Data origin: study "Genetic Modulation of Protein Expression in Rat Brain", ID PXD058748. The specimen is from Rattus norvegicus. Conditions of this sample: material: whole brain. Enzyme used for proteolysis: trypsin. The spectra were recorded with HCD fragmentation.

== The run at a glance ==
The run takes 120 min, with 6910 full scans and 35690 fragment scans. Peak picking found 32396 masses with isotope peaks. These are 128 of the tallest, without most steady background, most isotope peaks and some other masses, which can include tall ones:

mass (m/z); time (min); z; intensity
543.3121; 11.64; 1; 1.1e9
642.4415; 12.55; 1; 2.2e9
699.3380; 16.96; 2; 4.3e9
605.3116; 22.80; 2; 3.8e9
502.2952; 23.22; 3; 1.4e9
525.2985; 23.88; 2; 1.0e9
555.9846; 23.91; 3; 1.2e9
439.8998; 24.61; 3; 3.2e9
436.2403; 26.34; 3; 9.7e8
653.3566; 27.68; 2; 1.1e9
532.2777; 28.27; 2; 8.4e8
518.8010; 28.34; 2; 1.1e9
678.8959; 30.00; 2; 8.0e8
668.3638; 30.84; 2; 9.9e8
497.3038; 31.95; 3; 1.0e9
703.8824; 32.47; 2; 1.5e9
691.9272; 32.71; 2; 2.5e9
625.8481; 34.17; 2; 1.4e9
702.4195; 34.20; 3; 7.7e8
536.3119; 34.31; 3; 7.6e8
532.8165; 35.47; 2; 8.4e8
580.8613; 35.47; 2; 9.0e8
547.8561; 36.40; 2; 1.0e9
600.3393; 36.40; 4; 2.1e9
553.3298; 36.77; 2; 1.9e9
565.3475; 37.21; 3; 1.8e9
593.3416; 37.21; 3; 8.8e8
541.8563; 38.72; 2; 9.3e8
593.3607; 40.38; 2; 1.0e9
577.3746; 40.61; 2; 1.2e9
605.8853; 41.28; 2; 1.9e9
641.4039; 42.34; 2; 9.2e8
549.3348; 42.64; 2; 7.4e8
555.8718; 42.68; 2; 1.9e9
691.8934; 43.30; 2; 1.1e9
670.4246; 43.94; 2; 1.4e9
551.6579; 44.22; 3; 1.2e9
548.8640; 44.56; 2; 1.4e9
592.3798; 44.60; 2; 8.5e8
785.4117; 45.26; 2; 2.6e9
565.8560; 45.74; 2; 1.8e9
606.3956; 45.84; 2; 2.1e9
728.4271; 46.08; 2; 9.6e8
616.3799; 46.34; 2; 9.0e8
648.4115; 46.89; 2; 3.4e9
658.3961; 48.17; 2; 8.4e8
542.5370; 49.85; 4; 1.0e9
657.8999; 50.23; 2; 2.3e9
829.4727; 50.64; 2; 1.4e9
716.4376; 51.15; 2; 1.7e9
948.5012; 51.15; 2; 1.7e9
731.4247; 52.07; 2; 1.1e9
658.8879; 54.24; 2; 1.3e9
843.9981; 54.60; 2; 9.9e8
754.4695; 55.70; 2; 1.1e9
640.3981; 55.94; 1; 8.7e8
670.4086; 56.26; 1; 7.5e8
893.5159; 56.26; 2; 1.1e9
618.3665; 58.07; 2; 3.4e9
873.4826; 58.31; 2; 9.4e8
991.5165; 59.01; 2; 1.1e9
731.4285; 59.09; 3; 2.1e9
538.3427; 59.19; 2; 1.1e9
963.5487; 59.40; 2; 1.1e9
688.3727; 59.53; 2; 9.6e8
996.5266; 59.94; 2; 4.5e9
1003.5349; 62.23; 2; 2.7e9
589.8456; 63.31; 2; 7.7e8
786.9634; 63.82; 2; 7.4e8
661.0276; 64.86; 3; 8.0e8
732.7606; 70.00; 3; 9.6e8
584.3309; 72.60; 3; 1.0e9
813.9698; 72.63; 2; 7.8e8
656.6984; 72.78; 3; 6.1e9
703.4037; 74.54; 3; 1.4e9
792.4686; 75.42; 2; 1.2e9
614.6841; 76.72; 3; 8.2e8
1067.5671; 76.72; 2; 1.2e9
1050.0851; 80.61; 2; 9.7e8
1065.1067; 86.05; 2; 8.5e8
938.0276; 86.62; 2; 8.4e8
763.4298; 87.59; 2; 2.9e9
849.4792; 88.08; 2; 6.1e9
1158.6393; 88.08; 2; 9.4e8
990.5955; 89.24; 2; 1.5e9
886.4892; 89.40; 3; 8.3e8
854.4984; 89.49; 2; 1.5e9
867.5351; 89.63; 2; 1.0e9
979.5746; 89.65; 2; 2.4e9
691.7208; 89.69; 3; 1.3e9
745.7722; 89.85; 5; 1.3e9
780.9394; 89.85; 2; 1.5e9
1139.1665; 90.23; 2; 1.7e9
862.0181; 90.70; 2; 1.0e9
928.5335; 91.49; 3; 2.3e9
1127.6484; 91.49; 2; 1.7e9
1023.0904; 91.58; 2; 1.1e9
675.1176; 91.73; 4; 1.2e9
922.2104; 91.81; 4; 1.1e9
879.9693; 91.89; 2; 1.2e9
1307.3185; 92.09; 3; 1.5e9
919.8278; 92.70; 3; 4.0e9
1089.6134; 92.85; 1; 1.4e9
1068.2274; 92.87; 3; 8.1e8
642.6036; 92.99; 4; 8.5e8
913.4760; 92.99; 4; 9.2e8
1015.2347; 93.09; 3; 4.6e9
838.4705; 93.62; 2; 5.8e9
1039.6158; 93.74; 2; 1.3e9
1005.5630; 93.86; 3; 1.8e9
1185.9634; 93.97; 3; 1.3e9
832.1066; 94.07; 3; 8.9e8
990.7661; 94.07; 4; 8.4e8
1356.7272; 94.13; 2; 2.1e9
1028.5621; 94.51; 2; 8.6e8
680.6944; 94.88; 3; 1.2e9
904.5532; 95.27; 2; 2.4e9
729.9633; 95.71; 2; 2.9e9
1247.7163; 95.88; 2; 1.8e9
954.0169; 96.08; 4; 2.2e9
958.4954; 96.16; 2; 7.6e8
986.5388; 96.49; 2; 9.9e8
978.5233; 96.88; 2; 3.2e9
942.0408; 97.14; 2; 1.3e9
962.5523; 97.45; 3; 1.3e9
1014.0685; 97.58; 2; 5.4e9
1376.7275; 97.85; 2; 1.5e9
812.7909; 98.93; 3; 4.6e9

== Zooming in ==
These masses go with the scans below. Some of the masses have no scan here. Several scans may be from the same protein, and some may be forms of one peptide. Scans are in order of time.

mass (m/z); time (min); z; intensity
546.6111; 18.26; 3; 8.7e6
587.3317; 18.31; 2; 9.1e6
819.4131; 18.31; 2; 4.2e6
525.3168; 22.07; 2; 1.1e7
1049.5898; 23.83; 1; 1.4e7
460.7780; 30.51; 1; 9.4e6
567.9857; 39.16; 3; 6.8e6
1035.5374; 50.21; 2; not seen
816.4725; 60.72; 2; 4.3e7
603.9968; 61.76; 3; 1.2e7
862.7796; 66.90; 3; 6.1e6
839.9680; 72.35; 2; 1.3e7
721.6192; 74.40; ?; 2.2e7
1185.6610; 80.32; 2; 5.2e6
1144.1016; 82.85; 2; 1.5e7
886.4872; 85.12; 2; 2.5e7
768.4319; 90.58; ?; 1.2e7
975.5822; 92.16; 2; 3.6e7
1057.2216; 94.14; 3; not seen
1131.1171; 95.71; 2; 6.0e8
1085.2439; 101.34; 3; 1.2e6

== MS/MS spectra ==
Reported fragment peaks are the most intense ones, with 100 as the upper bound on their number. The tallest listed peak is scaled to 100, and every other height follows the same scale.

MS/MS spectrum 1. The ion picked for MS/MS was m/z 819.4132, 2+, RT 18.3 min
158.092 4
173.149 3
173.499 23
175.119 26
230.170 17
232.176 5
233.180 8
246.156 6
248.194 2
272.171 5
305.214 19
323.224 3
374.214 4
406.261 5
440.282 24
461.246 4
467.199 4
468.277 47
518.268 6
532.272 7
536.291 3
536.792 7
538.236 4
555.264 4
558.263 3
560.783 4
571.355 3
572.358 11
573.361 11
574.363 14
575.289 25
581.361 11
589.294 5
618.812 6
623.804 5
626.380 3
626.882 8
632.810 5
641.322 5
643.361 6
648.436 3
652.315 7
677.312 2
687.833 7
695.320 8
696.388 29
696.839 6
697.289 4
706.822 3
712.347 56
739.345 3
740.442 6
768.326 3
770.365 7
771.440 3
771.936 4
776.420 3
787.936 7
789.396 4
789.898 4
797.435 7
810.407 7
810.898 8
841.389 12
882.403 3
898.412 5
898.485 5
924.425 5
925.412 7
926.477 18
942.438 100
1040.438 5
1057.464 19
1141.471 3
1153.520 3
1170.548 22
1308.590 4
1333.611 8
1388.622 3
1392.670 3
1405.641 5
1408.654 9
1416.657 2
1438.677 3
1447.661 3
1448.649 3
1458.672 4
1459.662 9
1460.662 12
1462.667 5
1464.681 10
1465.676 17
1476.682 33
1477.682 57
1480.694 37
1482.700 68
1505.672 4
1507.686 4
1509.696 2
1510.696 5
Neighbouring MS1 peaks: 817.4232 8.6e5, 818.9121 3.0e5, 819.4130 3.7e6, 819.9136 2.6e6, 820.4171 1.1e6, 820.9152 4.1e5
Proposed peptide: (tmtpro)-YIDTEHGGSQAR - firm
Protein: Protein transport protein SEC23 (Sec23a, F7F6X6)
Ions assigned:
- y1-NH3, 158.09
- y1, 175.12
- y2, 246.16
- intact tag, 305.21
- y3, 374.21
- a1, 440.28
- y4, 461.25
- b1, 468.28
- y5, 518.27
- b6(2+), 532.27
- y6-NH3, 558.26
- b7(2+), 560.78
- y6, 575.29
- b2, 581.36
- b8(2+), 589.29
- b9-H2O(2+), 623.80
- b9(2+), 632.81
- b10-H2O(2+), 687.83
- y7-NH3, 695.32
- b3, 696.39
- b10(2+), 696.84
- y7, 712.35
- b4, 797.44
- prec-H2O(2+), 810.41
- prec-NH3(2+), 810.90
- y8, 841.39
- a5, 898.49
- y9-H2O, 924.43
- y9-NH3, 925.41
- b5, 926.48
- y9, 942.44
- y10-NH3, 1040.44
- y10, 1057.46
- y11-NH3, 1153.52
- y11, 1170.55
- b10, 1392.67

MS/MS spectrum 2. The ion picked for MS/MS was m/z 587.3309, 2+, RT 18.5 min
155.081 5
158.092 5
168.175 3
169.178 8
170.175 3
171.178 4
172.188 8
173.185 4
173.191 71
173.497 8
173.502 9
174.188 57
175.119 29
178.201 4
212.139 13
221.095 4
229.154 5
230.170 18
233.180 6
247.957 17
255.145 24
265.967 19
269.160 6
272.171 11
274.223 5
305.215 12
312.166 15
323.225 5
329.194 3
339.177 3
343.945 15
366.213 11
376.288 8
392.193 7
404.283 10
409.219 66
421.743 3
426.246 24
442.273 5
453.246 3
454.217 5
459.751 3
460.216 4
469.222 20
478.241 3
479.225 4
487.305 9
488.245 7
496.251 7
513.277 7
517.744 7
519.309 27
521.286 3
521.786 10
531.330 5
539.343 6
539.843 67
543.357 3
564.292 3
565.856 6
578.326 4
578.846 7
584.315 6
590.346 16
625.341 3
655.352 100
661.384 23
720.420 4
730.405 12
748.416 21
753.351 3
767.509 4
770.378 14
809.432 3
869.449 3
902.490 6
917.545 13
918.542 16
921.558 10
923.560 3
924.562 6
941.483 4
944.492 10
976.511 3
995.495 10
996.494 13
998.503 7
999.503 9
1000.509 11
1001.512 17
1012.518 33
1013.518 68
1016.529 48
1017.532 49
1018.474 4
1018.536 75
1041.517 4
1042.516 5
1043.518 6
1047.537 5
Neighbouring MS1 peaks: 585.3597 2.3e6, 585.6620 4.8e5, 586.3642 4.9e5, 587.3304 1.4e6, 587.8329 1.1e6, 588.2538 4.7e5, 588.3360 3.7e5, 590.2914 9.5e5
Proposed peptide: (tmtpro)-VDAASPGPR - firm
Protein: Bridge-like lipid transfer protein family member 1 (Bltp1, F1LVK0)
Ions assigned:
- y1-NH3, 158.09
- y1, 175.12
- y2-NH3, 255.15
- y2, 272.17
- intact tag, 305.22
- y3-NH3, 312.17
- y3, 329.19
- a1, 376.29
- b1, 404.28
- y4-NH3, 409.22
- y4, 426.25
- y5-NH3, 496.25
- y5, 513.28
- b2, 519.31
- prec-H2O(2+), 578.33
- y6, 584.32
- b3, 590.35
- y7, 655.35
- b4, 661.38
- a5, 720.42
- b5-H2O, 730.41
- b5, 748.42
- y8-NH3, 753.35
- y8, 770.38
- b7, 902.49

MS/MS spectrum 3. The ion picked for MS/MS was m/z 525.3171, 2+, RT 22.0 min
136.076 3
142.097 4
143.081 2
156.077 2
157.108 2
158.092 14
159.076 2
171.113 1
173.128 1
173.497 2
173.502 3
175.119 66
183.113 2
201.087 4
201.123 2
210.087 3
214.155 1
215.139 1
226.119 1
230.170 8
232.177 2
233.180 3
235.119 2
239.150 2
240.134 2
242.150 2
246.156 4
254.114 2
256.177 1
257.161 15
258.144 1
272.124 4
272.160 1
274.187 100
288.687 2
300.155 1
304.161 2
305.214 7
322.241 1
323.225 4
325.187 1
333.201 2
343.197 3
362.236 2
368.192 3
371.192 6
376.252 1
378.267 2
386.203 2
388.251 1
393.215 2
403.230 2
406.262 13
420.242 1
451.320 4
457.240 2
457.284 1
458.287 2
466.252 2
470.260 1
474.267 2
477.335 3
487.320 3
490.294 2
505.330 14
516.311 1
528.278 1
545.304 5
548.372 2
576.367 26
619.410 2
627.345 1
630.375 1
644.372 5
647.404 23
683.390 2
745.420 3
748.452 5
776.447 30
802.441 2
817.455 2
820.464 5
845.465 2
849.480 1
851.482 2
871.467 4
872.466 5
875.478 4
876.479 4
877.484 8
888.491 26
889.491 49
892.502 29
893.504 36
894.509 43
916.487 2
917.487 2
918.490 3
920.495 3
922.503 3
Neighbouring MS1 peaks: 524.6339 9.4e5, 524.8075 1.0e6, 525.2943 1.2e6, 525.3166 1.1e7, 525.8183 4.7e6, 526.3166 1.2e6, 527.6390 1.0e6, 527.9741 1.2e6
Proposed peptide: (tmtpro)-TVAAEVR - firm
Protein: Dedicator of cytokinesis 7 (Dock7, A0A8I6ACL2)
Ions assigned:
- internal AA, 143.08
- y1-H2O, 157.11
- y1-NH3, 158.09
- internal VA, 171.11
- y1, 175.12
- internal AE, 201.09
- internal VAA, 242.15
- internal AAE-H2O, 254.11
- y2-H2O, 256.18
- y2-NH3, 257.16
- internal AAE, 272.12
- y2, 274.19
- internal AEV, 300.16
- intact tag, 305.21
- internal VAAE, 371.19
- a1, 378.27
- y3-NH3, 386.20
- y3, 403.23
- b1, 406.26
- y4-NH3, 457.24
- y4, 474.27
- a2, 477.34
- b2-H2O, 487.32
- b2, 505.33
- prec-H2O(2+), 516.31
- y5-NH3, 528.28
- y5, 545.30
- a3, 548.37
- b3, 576.37
- a4, 619.41
- y6-NH3, 627.35
- y6, 644.37
- b4, 647.40
- a5, 748.45
- b5, 776.45

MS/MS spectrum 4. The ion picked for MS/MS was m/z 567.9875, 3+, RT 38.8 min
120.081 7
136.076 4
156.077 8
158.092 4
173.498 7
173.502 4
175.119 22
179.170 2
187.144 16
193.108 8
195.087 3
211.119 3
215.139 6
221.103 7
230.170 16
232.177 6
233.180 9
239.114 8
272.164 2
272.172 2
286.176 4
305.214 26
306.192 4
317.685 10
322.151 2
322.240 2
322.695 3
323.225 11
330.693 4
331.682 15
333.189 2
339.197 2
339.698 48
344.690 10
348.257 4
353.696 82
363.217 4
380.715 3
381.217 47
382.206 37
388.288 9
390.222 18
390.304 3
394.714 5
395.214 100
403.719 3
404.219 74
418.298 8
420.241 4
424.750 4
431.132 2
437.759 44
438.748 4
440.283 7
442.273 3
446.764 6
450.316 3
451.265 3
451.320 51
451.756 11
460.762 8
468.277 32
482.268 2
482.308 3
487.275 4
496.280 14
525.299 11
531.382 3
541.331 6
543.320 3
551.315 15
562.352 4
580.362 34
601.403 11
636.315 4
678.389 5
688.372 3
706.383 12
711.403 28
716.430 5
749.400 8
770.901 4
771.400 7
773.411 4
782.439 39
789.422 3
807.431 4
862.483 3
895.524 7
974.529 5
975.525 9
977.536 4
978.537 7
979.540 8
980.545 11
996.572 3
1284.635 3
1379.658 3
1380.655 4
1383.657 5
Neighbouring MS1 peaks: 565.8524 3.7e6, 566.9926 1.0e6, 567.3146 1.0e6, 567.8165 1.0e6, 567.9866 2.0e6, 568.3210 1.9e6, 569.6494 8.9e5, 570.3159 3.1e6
Proposed peptide: (tmtpro)-YTHTIAMEK(tmtpro) - firm
Protein: Polyribonucleotide nucleotidyltransferase 1, mitochondrial (Pnpt1, G3V6G7)
Ions assigned:
- Imm-Y, 136.08
- internal TI-CO, 187.14
- internal TH-CO, 211.12
- internal TI, 215.14
- internal TH-H2O, 221.10
- internal TH, 239.11
- internal TIA, 286.18
- intact tag, 305.21
- b3-H2O(2+), 344.69
- b3(2+), 353.70
- b4-H2O(2+), 395.21
- b4(2+), 404.22
- a1, 440.28
- y1, 451.32
- b5-H2O(2+), 451.76
- b5(2+), 460.76
- b1, 468.28
- b6-H2O(2+), 487.28
- b6(2+), 496.28
- a2, 541.33
- b2-H2O, 551.32
- y2-H2O, 562.35
- y2, 580.36
- a3, 678.39
- b3-H2O, 688.37
- b3, 706.38
- y3, 711.40
- y4, 782.44
- b4-H2O, 789.42
- b4, 807.43
- y5, 895.52
- y6-NH3, 979.54
- y6, 996.57

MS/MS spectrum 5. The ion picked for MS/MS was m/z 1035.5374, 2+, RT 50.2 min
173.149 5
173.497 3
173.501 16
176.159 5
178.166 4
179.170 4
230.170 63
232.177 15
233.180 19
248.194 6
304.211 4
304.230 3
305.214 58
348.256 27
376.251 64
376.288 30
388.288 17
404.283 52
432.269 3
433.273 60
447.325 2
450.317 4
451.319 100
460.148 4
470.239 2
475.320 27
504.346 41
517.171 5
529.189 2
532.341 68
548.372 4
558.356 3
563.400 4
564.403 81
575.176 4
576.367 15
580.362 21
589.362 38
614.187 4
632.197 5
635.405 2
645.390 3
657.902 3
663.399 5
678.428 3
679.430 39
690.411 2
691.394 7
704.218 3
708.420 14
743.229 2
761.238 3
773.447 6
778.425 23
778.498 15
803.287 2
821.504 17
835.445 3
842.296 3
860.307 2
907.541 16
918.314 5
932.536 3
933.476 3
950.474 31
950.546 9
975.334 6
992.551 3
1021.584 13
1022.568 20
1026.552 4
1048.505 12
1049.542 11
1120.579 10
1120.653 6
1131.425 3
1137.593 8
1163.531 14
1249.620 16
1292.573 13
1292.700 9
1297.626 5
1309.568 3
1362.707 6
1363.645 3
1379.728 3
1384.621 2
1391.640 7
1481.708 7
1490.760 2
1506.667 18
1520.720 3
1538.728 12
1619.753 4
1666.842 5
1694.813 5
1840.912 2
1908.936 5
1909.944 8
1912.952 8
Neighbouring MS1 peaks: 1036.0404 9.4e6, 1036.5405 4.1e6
Proposed peptide: (tmtpro)-AGVGPSC(cam)DDEVDLK(tmtpro) - firm
Protein: Alpha-ketoglutarate-dependent dioxygenase FTO (Fto, Q2A121)
Ions assigned:
- intact tag, 305.21
- a1, 348.26
- b1, 376.25
- b2, 433.27
- y1, 451.32
- internal PSC(cam)D, 460.15
- a3, 504.35
- b3, 532.34
- y2, 564.40
- internal PSC(cam)DD, 575.18
- b4, 589.36
- y3, 679.43
- internal PSC(cam)DDE, 704.22
- b6, 773.45
- y4, 778.50
- y5, 907.54
- b7, 933.48
- y6, 1022.57
- b8, 1048.51
- y7, 1137.59
- b9, 1163.53
- b10, 1292.57
- y8, 1297.63
- a11, 1363.65
- b11, 1391.64
- y10, 1481.71
- b12, 1506.67
- y11-H2O, 1520.72
- y11, 1538.73
- b13, 1619.75
- y13, 1694.81

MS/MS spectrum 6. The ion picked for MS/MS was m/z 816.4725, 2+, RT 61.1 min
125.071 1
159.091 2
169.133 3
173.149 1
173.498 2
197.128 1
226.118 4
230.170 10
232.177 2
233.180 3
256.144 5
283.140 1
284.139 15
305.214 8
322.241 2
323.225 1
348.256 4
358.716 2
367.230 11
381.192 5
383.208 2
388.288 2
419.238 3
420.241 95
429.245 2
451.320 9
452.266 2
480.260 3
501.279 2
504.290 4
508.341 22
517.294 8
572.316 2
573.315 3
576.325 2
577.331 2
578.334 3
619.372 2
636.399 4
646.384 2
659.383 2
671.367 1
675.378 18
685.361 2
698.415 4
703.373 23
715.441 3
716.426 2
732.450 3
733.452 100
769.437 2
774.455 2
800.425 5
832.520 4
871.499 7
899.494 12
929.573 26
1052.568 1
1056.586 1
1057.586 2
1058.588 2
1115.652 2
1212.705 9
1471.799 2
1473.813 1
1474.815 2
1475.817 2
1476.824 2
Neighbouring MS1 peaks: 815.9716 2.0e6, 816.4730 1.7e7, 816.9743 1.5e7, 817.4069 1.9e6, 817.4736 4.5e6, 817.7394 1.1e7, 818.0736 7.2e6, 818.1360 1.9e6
Proposed peptide: (tmtpro)-DPWPVPQGK(tmtpro) - firm
Protein: Protein transport protein SEC23 (Sec23a, F7F6X6)
Ions assigned:
- Imm-W, 159.09
- internal PV-CO, 169.13
- internal PV, 197.13
- internal PQ, 226.12
- internal PW-CO, 256.14
- internal PQG, 283.14
- internal PW, 284.14
- intact tag, 305.21
- y4-NH3(2+), 358.72
- y4(2+), 367.23
- internal PWP, 381.19
- internal WPV, 383.21
- b1, 420.24
- y1, 451.32
- internal PWPV, 480.26
- y2, 508.34
- b2, 517.29
- y3-NH3, 619.37
- y3, 636.40
- a3, 675.38
- b3-H2O, 685.36
- b3, 703.37
- y4-H2O, 715.44
- y4-NH3, 716.43
- y4, 733.45
- b4, 800.43
- y5, 832.52
- a5, 871.50
- b5, 899.49
- y6, 929.57
- y7, 1115.65
- y8, 1212.71

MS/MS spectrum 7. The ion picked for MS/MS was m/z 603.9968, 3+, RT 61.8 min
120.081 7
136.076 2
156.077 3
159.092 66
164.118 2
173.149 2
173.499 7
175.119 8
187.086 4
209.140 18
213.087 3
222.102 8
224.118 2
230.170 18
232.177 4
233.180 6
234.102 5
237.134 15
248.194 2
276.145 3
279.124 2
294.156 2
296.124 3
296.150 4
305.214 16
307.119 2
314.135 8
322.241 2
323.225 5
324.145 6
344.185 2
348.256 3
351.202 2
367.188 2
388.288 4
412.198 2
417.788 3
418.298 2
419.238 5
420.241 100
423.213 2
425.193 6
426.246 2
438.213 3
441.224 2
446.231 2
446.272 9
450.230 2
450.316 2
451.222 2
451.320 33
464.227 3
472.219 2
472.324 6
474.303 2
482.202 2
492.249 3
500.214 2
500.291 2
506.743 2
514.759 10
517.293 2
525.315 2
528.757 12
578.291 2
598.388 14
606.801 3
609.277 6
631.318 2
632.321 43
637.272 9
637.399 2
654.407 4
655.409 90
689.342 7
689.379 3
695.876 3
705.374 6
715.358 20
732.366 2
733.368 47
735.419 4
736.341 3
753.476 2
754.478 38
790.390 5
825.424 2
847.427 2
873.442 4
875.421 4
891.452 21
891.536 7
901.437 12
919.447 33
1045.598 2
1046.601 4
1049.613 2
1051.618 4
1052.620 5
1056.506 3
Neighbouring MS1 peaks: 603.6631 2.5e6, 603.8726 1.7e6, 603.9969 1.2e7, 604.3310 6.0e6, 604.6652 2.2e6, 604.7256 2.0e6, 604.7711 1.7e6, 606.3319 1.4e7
Proposed peptide: (tmtpro)-DPDTWHVGFK(tmtpro) - firm
Protein: Alpha-ketoglutarate-dependent dioxygenase FTO (Fto, Q2A121)
Ions assigned:
- Imm-F, 120.08
- Imm-W, 159.09
- internal HV-CO, 209.14
- internal PD, 213.09
- internal HV, 237.13
- internal HVG, 294.16
- internal PDT-H2O, 296.12
- internal WH-CO, 296.15
- intact tag, 305.21
- internal PDT, 314.14
- internal WH, 324.15
- b1, 420.24
- internal WHV, 423.21
- internal TWH, 425.19
- internal HVGF, 441.22
- y5(2+), 446.27
- y1, 451.32
- internal PDTW, 500.21
- b2, 517.29
- b6(2+), 528.76
- b7(2+), 578.29
- y2, 598.39
- b8(2+), 606.80
- b3, 632.32
- internal PDTWH, 637.27
- y3-H2O, 637.40
- y3, 655.41
- y9(2+), 695.88
- a4, 705.37
- b4-H2O, 715.36
- b4, 733.37
- internal PDTWHV, 736.34
- y4, 754.48
- a5, 891.45
- y5, 891.54
- b5-H2O, 901.44
- b5, 919.45
- b6, 1056.51

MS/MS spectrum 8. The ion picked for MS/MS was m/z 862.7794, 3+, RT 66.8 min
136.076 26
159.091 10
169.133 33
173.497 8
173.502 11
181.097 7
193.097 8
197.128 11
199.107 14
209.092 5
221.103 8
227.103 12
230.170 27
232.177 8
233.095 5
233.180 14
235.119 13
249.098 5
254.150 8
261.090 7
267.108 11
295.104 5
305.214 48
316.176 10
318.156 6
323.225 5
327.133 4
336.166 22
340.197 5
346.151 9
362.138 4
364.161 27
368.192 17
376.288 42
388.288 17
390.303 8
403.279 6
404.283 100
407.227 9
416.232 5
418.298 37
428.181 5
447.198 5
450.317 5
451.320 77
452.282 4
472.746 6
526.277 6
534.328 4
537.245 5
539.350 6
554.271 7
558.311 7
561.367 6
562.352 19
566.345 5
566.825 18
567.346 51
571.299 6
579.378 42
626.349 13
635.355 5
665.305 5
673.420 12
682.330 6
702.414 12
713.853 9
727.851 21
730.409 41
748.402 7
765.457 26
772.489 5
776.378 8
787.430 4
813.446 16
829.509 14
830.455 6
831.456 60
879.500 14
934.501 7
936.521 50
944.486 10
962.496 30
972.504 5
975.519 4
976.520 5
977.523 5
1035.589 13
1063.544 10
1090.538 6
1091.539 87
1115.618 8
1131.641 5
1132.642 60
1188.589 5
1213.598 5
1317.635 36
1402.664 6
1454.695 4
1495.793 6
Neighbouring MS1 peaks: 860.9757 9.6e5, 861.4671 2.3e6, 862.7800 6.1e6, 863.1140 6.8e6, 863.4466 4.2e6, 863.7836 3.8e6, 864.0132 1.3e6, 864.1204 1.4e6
Proposed peptide: (tmtpro)-VYYTMEPEHPVGNWQK(tmtpro) - firm
Protein: Receptor-type tyrosine-protein phosphatase S (Ptprs, Q64605)
Ions assigned:
- Imm-Y, 136.08
- Imm-W, 159.09
- internal PV-CO, 169.13
- internal PV, 197.13
- internal EP-CO, 199.11
- internal EP-H2O, 209.09
- internal EP, 227.10
- internal TM, 233.10
- internal HP, 235.12
- internal EH-H2O, 249.10
- internal PVG, 254.15
- internal ME, 261.09
- internal EH, 267.11
- intact tag, 305.21
- internal YY, 327.13
- internal PEH-H2O, 346.15
- internal TME, 362.14
- internal PEH, 364.16
- internal PVGN, 368.19
- a1, 376.29
- b1, 404.28
- internal YYT, 428.18
- y1, 451.32
- a2, 539.35
- internal PVGNW, 554.27
- y7-NH3(2+), 558.31
- y2-H2O, 561.37
- y2-NH3, 562.35
- y7(2+), 566.83
- b2, 567.35
- y2, 579.38
- y8(2+), 635.36
- internal PVGNWQ, 682.33
- a3, 702.41
- b9(2+), 727.85
- b3, 730.41
- y10(2+), 748.40
- y3, 765.46
- b10(2+), 776.38
- b4-H2O, 813.45
- b4, 831.46
- y4, 879.50
- a5, 934.50
- y5, 936.52
- b5-H2O, 944.49
- b5, 962.50
- y6, 1035.59
- a6, 1063.54
- b6, 1091.54
- y7-NH3, 1115.62
- y7, 1132.64
- b7, 1188.59
- b8, 1317.64
- b9, 1454.70
- y10, 1495.79

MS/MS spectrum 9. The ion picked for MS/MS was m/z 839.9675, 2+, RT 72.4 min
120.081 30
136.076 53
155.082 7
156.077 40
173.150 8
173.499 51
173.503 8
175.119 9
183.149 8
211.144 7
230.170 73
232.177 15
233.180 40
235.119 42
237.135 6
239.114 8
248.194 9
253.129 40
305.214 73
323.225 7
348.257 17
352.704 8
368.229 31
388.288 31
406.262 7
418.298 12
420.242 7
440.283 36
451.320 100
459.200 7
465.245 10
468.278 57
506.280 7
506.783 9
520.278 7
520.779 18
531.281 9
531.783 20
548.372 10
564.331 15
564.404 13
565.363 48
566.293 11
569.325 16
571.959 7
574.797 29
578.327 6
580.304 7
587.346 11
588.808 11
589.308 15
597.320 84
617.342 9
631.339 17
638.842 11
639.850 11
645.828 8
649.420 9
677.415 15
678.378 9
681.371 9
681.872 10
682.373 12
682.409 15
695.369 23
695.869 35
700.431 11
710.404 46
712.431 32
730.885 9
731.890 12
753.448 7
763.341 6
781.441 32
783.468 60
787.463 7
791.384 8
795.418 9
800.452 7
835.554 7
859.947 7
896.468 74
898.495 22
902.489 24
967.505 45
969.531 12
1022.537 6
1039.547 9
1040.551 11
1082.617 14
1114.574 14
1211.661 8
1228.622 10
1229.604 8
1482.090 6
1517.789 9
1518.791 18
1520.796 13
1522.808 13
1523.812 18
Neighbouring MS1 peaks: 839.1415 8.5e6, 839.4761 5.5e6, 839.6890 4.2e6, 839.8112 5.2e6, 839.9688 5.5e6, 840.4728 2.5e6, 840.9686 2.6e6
Proposed peptide: (tmtpro)-YELADAFNK(tmtpro) - firm
Protein: E3 ubiquitin-protein ligase (Ubr1, D5MTG9)
Ions assigned:
- Imm-F, 120.08
- Imm-Y, 136.08
- intact tag, 305.21
- a1, 440.28
- y1, 451.32
- b1, 468.28
- y2, 565.36
- a2, 569.33
- b2, 597.32
- a3, 682.41
- b3, 710.40
- y3, 712.43
- a4, 753.45
- b4, 781.44
- y4, 783.47
- b5, 896.47
- y5, 898.50
- b6, 967.51
- y6, 969.53
- y7, 1082.62
- b7, 1114.57
- y8, 1211.66
- b8, 1228.62

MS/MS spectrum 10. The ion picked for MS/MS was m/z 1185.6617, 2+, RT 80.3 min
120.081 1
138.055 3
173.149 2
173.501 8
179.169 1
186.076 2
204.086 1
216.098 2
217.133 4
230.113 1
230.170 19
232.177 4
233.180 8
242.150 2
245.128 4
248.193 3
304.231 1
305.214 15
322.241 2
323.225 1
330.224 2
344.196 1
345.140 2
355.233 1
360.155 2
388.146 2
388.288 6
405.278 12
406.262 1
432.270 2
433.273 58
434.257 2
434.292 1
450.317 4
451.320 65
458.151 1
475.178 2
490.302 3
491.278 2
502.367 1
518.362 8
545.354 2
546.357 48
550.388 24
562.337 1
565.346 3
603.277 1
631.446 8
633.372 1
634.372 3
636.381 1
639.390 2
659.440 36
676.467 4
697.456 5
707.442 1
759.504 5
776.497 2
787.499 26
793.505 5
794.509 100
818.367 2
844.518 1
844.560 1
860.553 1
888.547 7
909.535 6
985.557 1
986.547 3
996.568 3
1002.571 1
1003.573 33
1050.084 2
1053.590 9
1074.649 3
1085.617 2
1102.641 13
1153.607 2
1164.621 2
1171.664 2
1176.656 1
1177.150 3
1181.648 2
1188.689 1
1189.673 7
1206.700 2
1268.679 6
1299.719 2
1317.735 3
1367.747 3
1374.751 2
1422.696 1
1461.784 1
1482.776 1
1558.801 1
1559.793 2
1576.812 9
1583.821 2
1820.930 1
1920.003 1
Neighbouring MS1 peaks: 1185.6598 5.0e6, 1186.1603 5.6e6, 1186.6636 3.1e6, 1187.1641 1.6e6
Proposed peptide: (tmtpro)-QLLQTDVSQGSDPFVK(tmtpro) - firm
Protein: Synaptotagmin-17 (Syt17, Q62807)
Ions assigned:
- Imm-F, 120.08
- internal SQ, 216.10
- internal PF-CO, 217.13
- internal QT, 230.11
- internal LQ, 242.15
- internal PF, 245.13
- intact tag, 305.21
- internal PFV, 344.20
- internal QTD, 345.14
- internal LLQ, 355.23
- internal DPF, 360.16
- internal QGSD, 388.15
- a1, 405.28
- b1, 433.27
- y1-NH3, 434.29
- y1, 451.32
- a2, 518.36
- b2, 546.36
- y2, 550.39
- a3, 631.45
- b3, 659.44
- y3, 697.46
- a4, 759.50
- y4-H2O, 776.50
- b4, 787.50
- y4, 794.51
- a5, 860.55
- b5, 888.55
- y5, 909.54
- b6-H2O, 985.56
- b6-NH3, 986.55
- y6, 996.57
- b6, 1003.57
- y7, 1053.59
- a7, 1074.65
- b7-NH3, 1085.62
- b7, 1102.64
- y8-NH3, 1164.62
- b8-H2O, 1171.66
- prec-H2O(2+), 1176.66
- prec-NH3(2+), 1177.15
- y8, 1181.65
- b8, 1189.67
- y9, 1268.68
- b9-H2O, 1299.72
- b9, 1317.74
- y10, 1367.75
- b10, 1374.75
- b11, 1461.78
- y11, 1482.78
- b12-H2O, 1558.80
- b12-NH3, 1559.79
- b12, 1576.81
- y12, 1583.82
- b14, 1820.93
- b15, 1920.00

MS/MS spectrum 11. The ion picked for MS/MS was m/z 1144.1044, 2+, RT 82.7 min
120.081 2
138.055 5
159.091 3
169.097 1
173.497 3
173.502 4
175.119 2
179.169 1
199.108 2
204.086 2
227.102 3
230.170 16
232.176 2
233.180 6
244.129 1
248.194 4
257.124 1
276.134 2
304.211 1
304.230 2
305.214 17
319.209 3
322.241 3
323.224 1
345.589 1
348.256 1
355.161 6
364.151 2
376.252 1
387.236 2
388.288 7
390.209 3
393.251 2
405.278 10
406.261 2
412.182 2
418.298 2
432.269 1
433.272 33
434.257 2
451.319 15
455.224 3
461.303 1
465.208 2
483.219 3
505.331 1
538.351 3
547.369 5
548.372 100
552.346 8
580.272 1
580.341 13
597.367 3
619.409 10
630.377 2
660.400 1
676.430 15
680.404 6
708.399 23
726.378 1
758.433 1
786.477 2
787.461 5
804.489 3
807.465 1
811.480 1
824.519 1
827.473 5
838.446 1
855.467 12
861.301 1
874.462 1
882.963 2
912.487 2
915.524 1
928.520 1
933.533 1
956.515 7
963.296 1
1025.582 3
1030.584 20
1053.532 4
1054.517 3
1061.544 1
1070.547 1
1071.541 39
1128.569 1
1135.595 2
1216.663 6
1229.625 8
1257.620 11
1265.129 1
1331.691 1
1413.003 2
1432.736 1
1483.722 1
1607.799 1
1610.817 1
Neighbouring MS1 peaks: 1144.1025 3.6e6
Proposed peptide: (tmtpro)-QFQFTDWPEQGAPK(tmtpro) - firm
Protein: Receptor-type tyrosine-protein phosphatase S (Ptprs, Q64605)
Ions assigned:
- Imm-F, 120.08
- Imm-W, 159.09
- internal AP, 169.10
- internal PE-CO, 199.11
- internal PE, 227.10
- internal QGA, 257.12
- internal FQ, 276.13
- intact tag, 305.21
- internal PEQ, 355.16
- internal FTD, 364.15
- a1, 405.28
- internal PEQG, 412.18
- b1, 433.27
- y1, 451.32
- internal PEQGA, 483.22
- y2, 548.37
- a2, 552.35
- internal PEQGAP, 580.27
- b2, 580.34
- y3, 619.41
- y4, 676.43
- a3, 680.40
- b3, 708.40
- y5-NH3, 787.46
- y5, 804.49
- a4, 827.47
- b4-NH3, 838.45
- b4, 855.47
- y6-H2O, 915.52
- a5, 928.52
- y6, 933.53
- b5, 956.52
- y7, 1030.58
- b6-H2O, 1053.53
- b6-NH3, 1054.52
- b6, 1071.54
- prec-NH3(2+), 1135.60
- y8, 1216.66
- a7, 1229.63
- b7, 1257.62
- y9, 1331.69
- y10, 1432.74
- b9, 1483.72

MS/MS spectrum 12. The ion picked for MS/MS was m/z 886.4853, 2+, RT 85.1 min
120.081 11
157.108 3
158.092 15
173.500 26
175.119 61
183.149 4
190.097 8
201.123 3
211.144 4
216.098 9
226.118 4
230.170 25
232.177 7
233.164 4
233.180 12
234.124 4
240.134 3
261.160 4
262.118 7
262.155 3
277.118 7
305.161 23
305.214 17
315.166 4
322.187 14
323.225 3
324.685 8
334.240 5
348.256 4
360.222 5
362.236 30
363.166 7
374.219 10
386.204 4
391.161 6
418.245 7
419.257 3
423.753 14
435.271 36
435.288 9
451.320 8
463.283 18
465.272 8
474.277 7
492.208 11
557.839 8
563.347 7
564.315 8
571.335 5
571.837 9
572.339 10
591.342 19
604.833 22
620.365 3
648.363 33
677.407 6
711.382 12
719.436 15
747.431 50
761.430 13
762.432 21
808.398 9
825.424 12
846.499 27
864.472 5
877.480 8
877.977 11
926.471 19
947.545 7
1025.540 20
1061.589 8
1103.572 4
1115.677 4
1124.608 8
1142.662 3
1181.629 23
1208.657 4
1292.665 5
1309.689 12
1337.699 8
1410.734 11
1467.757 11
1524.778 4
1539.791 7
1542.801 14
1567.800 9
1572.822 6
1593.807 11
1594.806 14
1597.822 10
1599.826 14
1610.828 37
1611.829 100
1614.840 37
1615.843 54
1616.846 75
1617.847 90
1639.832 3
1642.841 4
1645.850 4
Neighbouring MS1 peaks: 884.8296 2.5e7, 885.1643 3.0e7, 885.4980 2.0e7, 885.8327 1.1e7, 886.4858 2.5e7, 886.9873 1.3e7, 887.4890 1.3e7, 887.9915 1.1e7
Proposed peptide: (tmtpro)-GTQGVVTNFEIFR - firm
Protein: Eukaryotic translation initiation factor 3 subunit B (Eif3b, Q4G061)
Ions assigned:
- Imm-F, 120.08
- y1-H2O, 157.11
- y1-NH3, 158.09
- y1, 175.12
- y2-NH3, 305.16
- intact tag, 305.21
- internal VTN, 315.17
- y2, 322.19
- a1, 334.24
- b1, 362.24
- internal TNF, 363.17
- internal TQGV, 386.20
- internal NFE, 391.16
- y3-NH3, 418.25
- y3, 435.27
- a2, 435.29
- b2, 463.28
- internal TNFE, 492.21
- a3, 563.35
- y4, 564.32
- b3, 591.34
- a4, 620.37
- b4, 648.36
- y5, 711.38
- a5, 719.44
- b5, 747.43
- y6-NH3, 808.40
- y6, 825.42
- b6, 846.50
- prec-H2O(2+), 877.48
- prec-NH3(2+), 877.98
- y7, 926.47
- b7, 947.55
- y8, 1025.54
- b8, 1061.59
- y9, 1124.61
- y10, 1181.63
- b9, 1208.66
- y11-NH3, 1292.67
- y11, 1309.69
- b10, 1337.70
- y12, 1410.73

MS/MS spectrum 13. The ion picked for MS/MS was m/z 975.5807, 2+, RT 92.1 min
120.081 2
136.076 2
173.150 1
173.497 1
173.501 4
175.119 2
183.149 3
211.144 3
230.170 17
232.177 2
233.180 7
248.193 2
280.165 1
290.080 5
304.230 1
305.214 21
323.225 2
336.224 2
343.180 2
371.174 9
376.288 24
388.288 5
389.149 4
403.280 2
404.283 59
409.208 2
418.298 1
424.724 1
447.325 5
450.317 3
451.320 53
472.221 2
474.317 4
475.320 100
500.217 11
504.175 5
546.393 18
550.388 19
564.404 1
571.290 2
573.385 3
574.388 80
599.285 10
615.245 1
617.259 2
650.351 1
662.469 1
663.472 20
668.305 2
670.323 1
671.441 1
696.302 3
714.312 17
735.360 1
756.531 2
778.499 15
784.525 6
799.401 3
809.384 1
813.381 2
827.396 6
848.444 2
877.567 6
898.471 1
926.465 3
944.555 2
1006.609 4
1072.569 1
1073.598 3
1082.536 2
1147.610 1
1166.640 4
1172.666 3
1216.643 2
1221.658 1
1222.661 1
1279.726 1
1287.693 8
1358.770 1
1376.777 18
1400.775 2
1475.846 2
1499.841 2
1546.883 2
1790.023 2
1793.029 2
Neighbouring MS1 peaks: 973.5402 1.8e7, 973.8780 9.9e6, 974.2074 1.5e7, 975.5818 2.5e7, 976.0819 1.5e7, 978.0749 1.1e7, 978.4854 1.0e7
Proposed peptide: (tmtpro)-VAVPLC(cam)EVDLVK(tmtpro) - firm
Protein: Synaptotagmin-17 (Syt17, Q62807)
Ions assigned:
- internal PL-CO, 183.15
- internal PL, 211.14
- internal C(cam)E, 290.08
- intact tag, 305.21
- internal PLC(cam), 371.17
- a1, 376.29
- internal C(cam)EV, 389.15
- b1, 404.28
- a2, 447.33
- y1, 451.32
- b2, 475.32
- internal PLC(cam)E, 500.22
- internal C(cam)EVD, 504.18
- a3, 546.39
- y2, 550.39
- b3, 574.39
- internal PLC(cam)EV, 599.29
- y3, 663.47
- b4, 671.44
- internal PLC(cam)EVD, 714.31
- a5, 756.53
- y4, 778.50
- b5, 784.53
- y5, 877.57
- b6, 944.56
- y6, 1006.61
- b7, 1073.60
- y7, 1166.64
- b8, 1172.67
- y8, 1279.73
- b9, 1287.69
- y9-H2O, 1358.77
- y9, 1376.78
- b10, 1400.78
- y10, 1475.85
- b11, 1499.84
- y11, 1546.88

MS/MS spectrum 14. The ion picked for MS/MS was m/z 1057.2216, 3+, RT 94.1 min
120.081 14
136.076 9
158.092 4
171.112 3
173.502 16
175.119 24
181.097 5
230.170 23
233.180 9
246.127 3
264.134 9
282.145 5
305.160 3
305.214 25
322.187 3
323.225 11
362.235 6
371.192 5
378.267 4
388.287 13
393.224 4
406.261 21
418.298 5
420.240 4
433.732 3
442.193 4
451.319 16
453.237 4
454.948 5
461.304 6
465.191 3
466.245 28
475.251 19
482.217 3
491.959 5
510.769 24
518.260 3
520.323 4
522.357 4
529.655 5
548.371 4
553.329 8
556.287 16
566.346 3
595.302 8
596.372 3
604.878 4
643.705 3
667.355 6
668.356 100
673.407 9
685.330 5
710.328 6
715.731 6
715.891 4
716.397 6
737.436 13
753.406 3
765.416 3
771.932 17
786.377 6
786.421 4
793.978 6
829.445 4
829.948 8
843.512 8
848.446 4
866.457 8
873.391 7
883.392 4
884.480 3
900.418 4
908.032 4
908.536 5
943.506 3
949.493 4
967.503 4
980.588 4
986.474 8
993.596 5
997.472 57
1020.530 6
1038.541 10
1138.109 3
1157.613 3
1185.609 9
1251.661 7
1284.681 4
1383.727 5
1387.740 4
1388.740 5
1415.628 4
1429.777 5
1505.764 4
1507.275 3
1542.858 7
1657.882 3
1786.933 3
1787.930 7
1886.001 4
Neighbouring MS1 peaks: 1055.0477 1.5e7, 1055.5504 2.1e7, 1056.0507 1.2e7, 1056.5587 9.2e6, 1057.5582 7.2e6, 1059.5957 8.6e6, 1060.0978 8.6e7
Proposed peptide: (tmtpro)-TFDPTTAFVVEDLK(tmtpro)PNTEYAFR - good
Protein: Receptor-type tyrosine-protein phosphatase S (Ptprs, Q64605)
Ions assigned:
- Imm-F, 120.08
- Imm-Y, 136.08
- y1-NH3, 158.09
- y1, 175.12
- y2-NH3, 305.16
- intact tag, 305.21
- y2, 322.19
- internal PTTA, 371.19
- a1, 378.27
- y3, 393.22
- b1, 406.26
- internal PNTE, 442.19
- internal FVVE, 475.25
- internal PTTAF, 518.26
- b2, 553.33
- y4, 556.29
- b3, 668.36
- y5, 685.33
- b4, 765.42
- y10(2+), 771.93
- y6, 786.38
- y11(2+), 829.45
- b5-H2O, 848.45
- b5, 866.46
- y7-NH3, 883.39
- y7, 900.42
- y13(2+), 943.51
- b6-H2O, 949.49
- b6, 967.50
- y8, 997.47
- b7-H2O, 1020.53
- b7, 1038.54
- a8, 1157.61
- b8, 1185.61
- y19(2+), 1251.66
- b9, 1284.68
- y9, 1429.78
- y10, 1542.86
- y11, 1657.88
- y12, 1786.93
- y12 iso1, 1787.93
- y13, 1886.00

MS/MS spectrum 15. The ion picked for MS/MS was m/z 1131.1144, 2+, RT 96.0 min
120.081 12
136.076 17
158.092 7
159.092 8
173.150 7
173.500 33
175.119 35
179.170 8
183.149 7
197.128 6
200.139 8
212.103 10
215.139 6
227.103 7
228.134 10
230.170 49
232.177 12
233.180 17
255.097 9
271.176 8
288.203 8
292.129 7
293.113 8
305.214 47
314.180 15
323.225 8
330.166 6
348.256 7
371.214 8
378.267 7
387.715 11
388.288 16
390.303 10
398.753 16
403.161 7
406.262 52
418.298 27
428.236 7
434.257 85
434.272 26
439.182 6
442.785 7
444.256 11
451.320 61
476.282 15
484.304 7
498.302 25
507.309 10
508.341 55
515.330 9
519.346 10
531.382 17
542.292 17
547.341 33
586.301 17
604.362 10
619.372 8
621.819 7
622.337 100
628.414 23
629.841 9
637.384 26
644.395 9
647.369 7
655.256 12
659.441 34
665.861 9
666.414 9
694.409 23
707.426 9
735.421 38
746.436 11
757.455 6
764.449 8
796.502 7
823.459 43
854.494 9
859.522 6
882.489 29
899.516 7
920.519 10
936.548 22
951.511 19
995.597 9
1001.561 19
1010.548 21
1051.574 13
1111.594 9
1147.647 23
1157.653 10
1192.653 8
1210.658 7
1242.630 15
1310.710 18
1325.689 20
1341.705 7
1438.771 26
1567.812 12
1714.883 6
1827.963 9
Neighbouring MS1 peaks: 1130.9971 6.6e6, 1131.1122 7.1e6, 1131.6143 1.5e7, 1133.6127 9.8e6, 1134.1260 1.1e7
Proposed peptide: (tmtpro)-ELFEQYGAVYEINILR - firm
Protein: CUGBP Elav-like family member 1 (Celf1, Q4QQT3)
Ions assigned:
- Imm-F, 120.08
- Imm-Y, 136.08
- y1-NH3, 158.09
- y1, 175.12
- internal GAV, 228.13
- y2-NH3, 271.18
- y2, 288.20
- internal YGA, 292.13
- intact tag, 305.21
- a1, 406.26
- b1, 434.26
- y4-NH3, 498.30
- y4, 515.33
- a2, 519.35
- b2, 547.34
- y5, 628.41
- a3, 666.41
- b3, 694.41
- y6, 757.46
- b4, 823.46
- y7, 920.52
- b5, 951.51
- y10, 1147.65
- b8, 1242.63
- y11, 1310.71
- b9, 1341.71
- y12, 1438.77
- y13, 1567.81
- y14, 1714.88
- y15, 1827.96
Apparently also in the isolation window: (tmtpro)-TTDIFQTVDLWEGK(tmtpro), charge 2, m/z 1131.12; its peaks: y1 451.32, b2 507.31, y2 508.34, b3 622.34, y3 637.38, b4 735.42, b5 882.49, y5 936.55, b6 1010.55, y6 1051.57, b7 1111.59, b8 1210.66, b9 1325.69

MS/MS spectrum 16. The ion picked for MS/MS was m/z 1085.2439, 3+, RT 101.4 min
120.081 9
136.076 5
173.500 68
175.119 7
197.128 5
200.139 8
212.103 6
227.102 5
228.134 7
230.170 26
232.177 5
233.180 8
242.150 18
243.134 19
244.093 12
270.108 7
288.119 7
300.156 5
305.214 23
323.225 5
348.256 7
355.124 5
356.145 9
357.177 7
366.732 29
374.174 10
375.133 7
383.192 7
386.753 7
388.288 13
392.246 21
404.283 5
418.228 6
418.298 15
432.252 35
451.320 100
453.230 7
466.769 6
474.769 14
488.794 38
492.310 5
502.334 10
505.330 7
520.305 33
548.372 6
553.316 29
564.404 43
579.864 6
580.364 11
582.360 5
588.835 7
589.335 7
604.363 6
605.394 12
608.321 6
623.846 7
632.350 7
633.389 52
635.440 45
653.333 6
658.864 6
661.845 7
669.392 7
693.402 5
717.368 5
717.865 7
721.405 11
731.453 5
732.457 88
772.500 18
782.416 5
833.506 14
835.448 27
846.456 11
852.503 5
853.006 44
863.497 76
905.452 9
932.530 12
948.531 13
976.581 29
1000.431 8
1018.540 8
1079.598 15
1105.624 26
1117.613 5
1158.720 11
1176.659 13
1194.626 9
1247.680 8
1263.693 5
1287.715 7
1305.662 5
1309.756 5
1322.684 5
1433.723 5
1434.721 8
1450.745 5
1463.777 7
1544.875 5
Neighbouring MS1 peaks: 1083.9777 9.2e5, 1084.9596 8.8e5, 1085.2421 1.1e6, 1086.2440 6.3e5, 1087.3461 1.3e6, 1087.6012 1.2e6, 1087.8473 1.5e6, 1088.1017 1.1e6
Proposed peptide: (tmtpro)-SQIVMLEASAENILQQDFC(cam)HAIK(tmtpro) - firm
Protein: Polyribonucleotide nucleotidyltransferase 1, mitochondrial (Pnpt1, G3V6G7)
Ions assigned:
- Imm-F, 120.08
- internal NI-CO, 200.14
- internal NI, 228.13
- internal QI, 242.15
- internal LE, 243.13
- internal EN, 244.09
- internal EAS-H2O, 270.11
- internal EAS, 288.12
- intact tag, 305.21
- internal ENI, 357.18
- internal MLE, 374.17
- y4(2+), 386.75
- b1, 392.25
- y1, 451.32
- y5(2+), 466.77
- a2, 492.31
- b2, 520.31
- y2, 564.40
- a3, 605.39
- b3, 633.39
- y3, 635.44
- y8-NH3(2+), 653.33
- y8(2+), 661.85
- y9-NH3(2+), 717.37
- y9-NH3(2+) iso1, 717.87
- b4, 732.46
- y4, 772.50
- y10(2+), 782.42
- b5, 863.50
- y5, 932.53
- b6, 976.58
- y6, 1079.60
- b7, 1105.62
- b8, 1176.66
- y7, 1194.63
- b9, 1263.69
- y8-NH3, 1305.66
- y8, 1322.68
- y9-NH3, 1433.72
- y9-NH3 iso1, 1434.72
- y9, 1450.75
- b11, 1463.78

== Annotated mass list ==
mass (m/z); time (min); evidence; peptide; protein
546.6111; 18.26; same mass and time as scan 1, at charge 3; (tmtpro)-YIDTEHGGSQAR; Sec23a
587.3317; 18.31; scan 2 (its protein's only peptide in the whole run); (tmtpro)-VDAASPGPR; Bltp1 (rests on one peptide)
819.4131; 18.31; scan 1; (tmtpro)-YIDTEHGGSQAR; Sec23a
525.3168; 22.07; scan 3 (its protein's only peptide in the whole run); (tmtpro)-TVAAEVR; Dock7 (rests on one peptide)
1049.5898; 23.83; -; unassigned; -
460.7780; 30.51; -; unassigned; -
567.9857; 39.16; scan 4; (tmtpro)-YTHTIAMEK(tmtpro); Pnpt1
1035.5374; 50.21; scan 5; (tmtpro)-AGVGPSC(cam)DDEVDLK(tmtpro); Fto
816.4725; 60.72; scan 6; (tmtpro)-DPWPVPQGK(tmtpro); Sec23a
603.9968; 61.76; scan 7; (tmtpro)-DPDTWHVGFK(tmtpro); Fto
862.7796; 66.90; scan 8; (tmtpro)-VYYTMEPEHPVGNWQK(tmtpro); Ptprs
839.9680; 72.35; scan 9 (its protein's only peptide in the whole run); (tmtpro)-YELADAFNK(tmtpro); Ubr1 (rests on one peptide)
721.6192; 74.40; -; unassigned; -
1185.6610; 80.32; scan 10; (tmtpro)-QLLQTDVSQGSDPFVK(tmtpro); Syt17
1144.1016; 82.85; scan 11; (tmtpro)-QFQFTDWPEQGAPK(tmtpro); Ptprs
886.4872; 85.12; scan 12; (tmtpro)-GTQGVVTNFEIFR; Eif3b
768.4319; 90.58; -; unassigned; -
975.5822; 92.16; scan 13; (tmtpro)-VAVPLC(cam)EVDLVK(tmtpro); Syt17
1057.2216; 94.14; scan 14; (tmtpro)-TFDPTTAFVVEDLK(tmtpro)PNTEYAFR; Ptprs
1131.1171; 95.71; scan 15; (tmtpro)-ELFEQYGAVYEINILR; Celf1
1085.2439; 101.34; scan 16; (tmtpro)-SQIVMLEASAENILQQDFC(cam)HAIK(tmtpro); Pnpt1

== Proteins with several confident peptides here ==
- Scans 1 and 6: 2 peptides of Protein transport protein SEC23 (Sec23a, F7F6X6). These scans cover residues 250-258 and 705-716 of its 765 residues.
- Scans 4 and 16: 2 peptides of Polyribonucleotide nucleotidyltransferase 1, mitochondrial (Pnpt1, G3V6G7). These scans cover residues 224-246 and 286-294 of its 784 residues.
- Scans 5 and 7: 2 peptides of Alpha-ketoglutarate-dependent dioxygenase FTO (Fto, Q2A121). These scans cover residues 178-191 and 263-272 of its 502 residues.
- Scans 8, 11 and 14: 3 peptides of Receptor-type tyrosine-protein phosphatase S (Ptprs, Q64605). These scans cover residues 449-464, 559-580 and 1797-1810 of its 1907 residues.
- Scans 10 and 13: 2 peptides of Synaptotagmin-17 (Syt17, Q62807). These scans cover residues 293-304 and 347-362 of its 474 residues.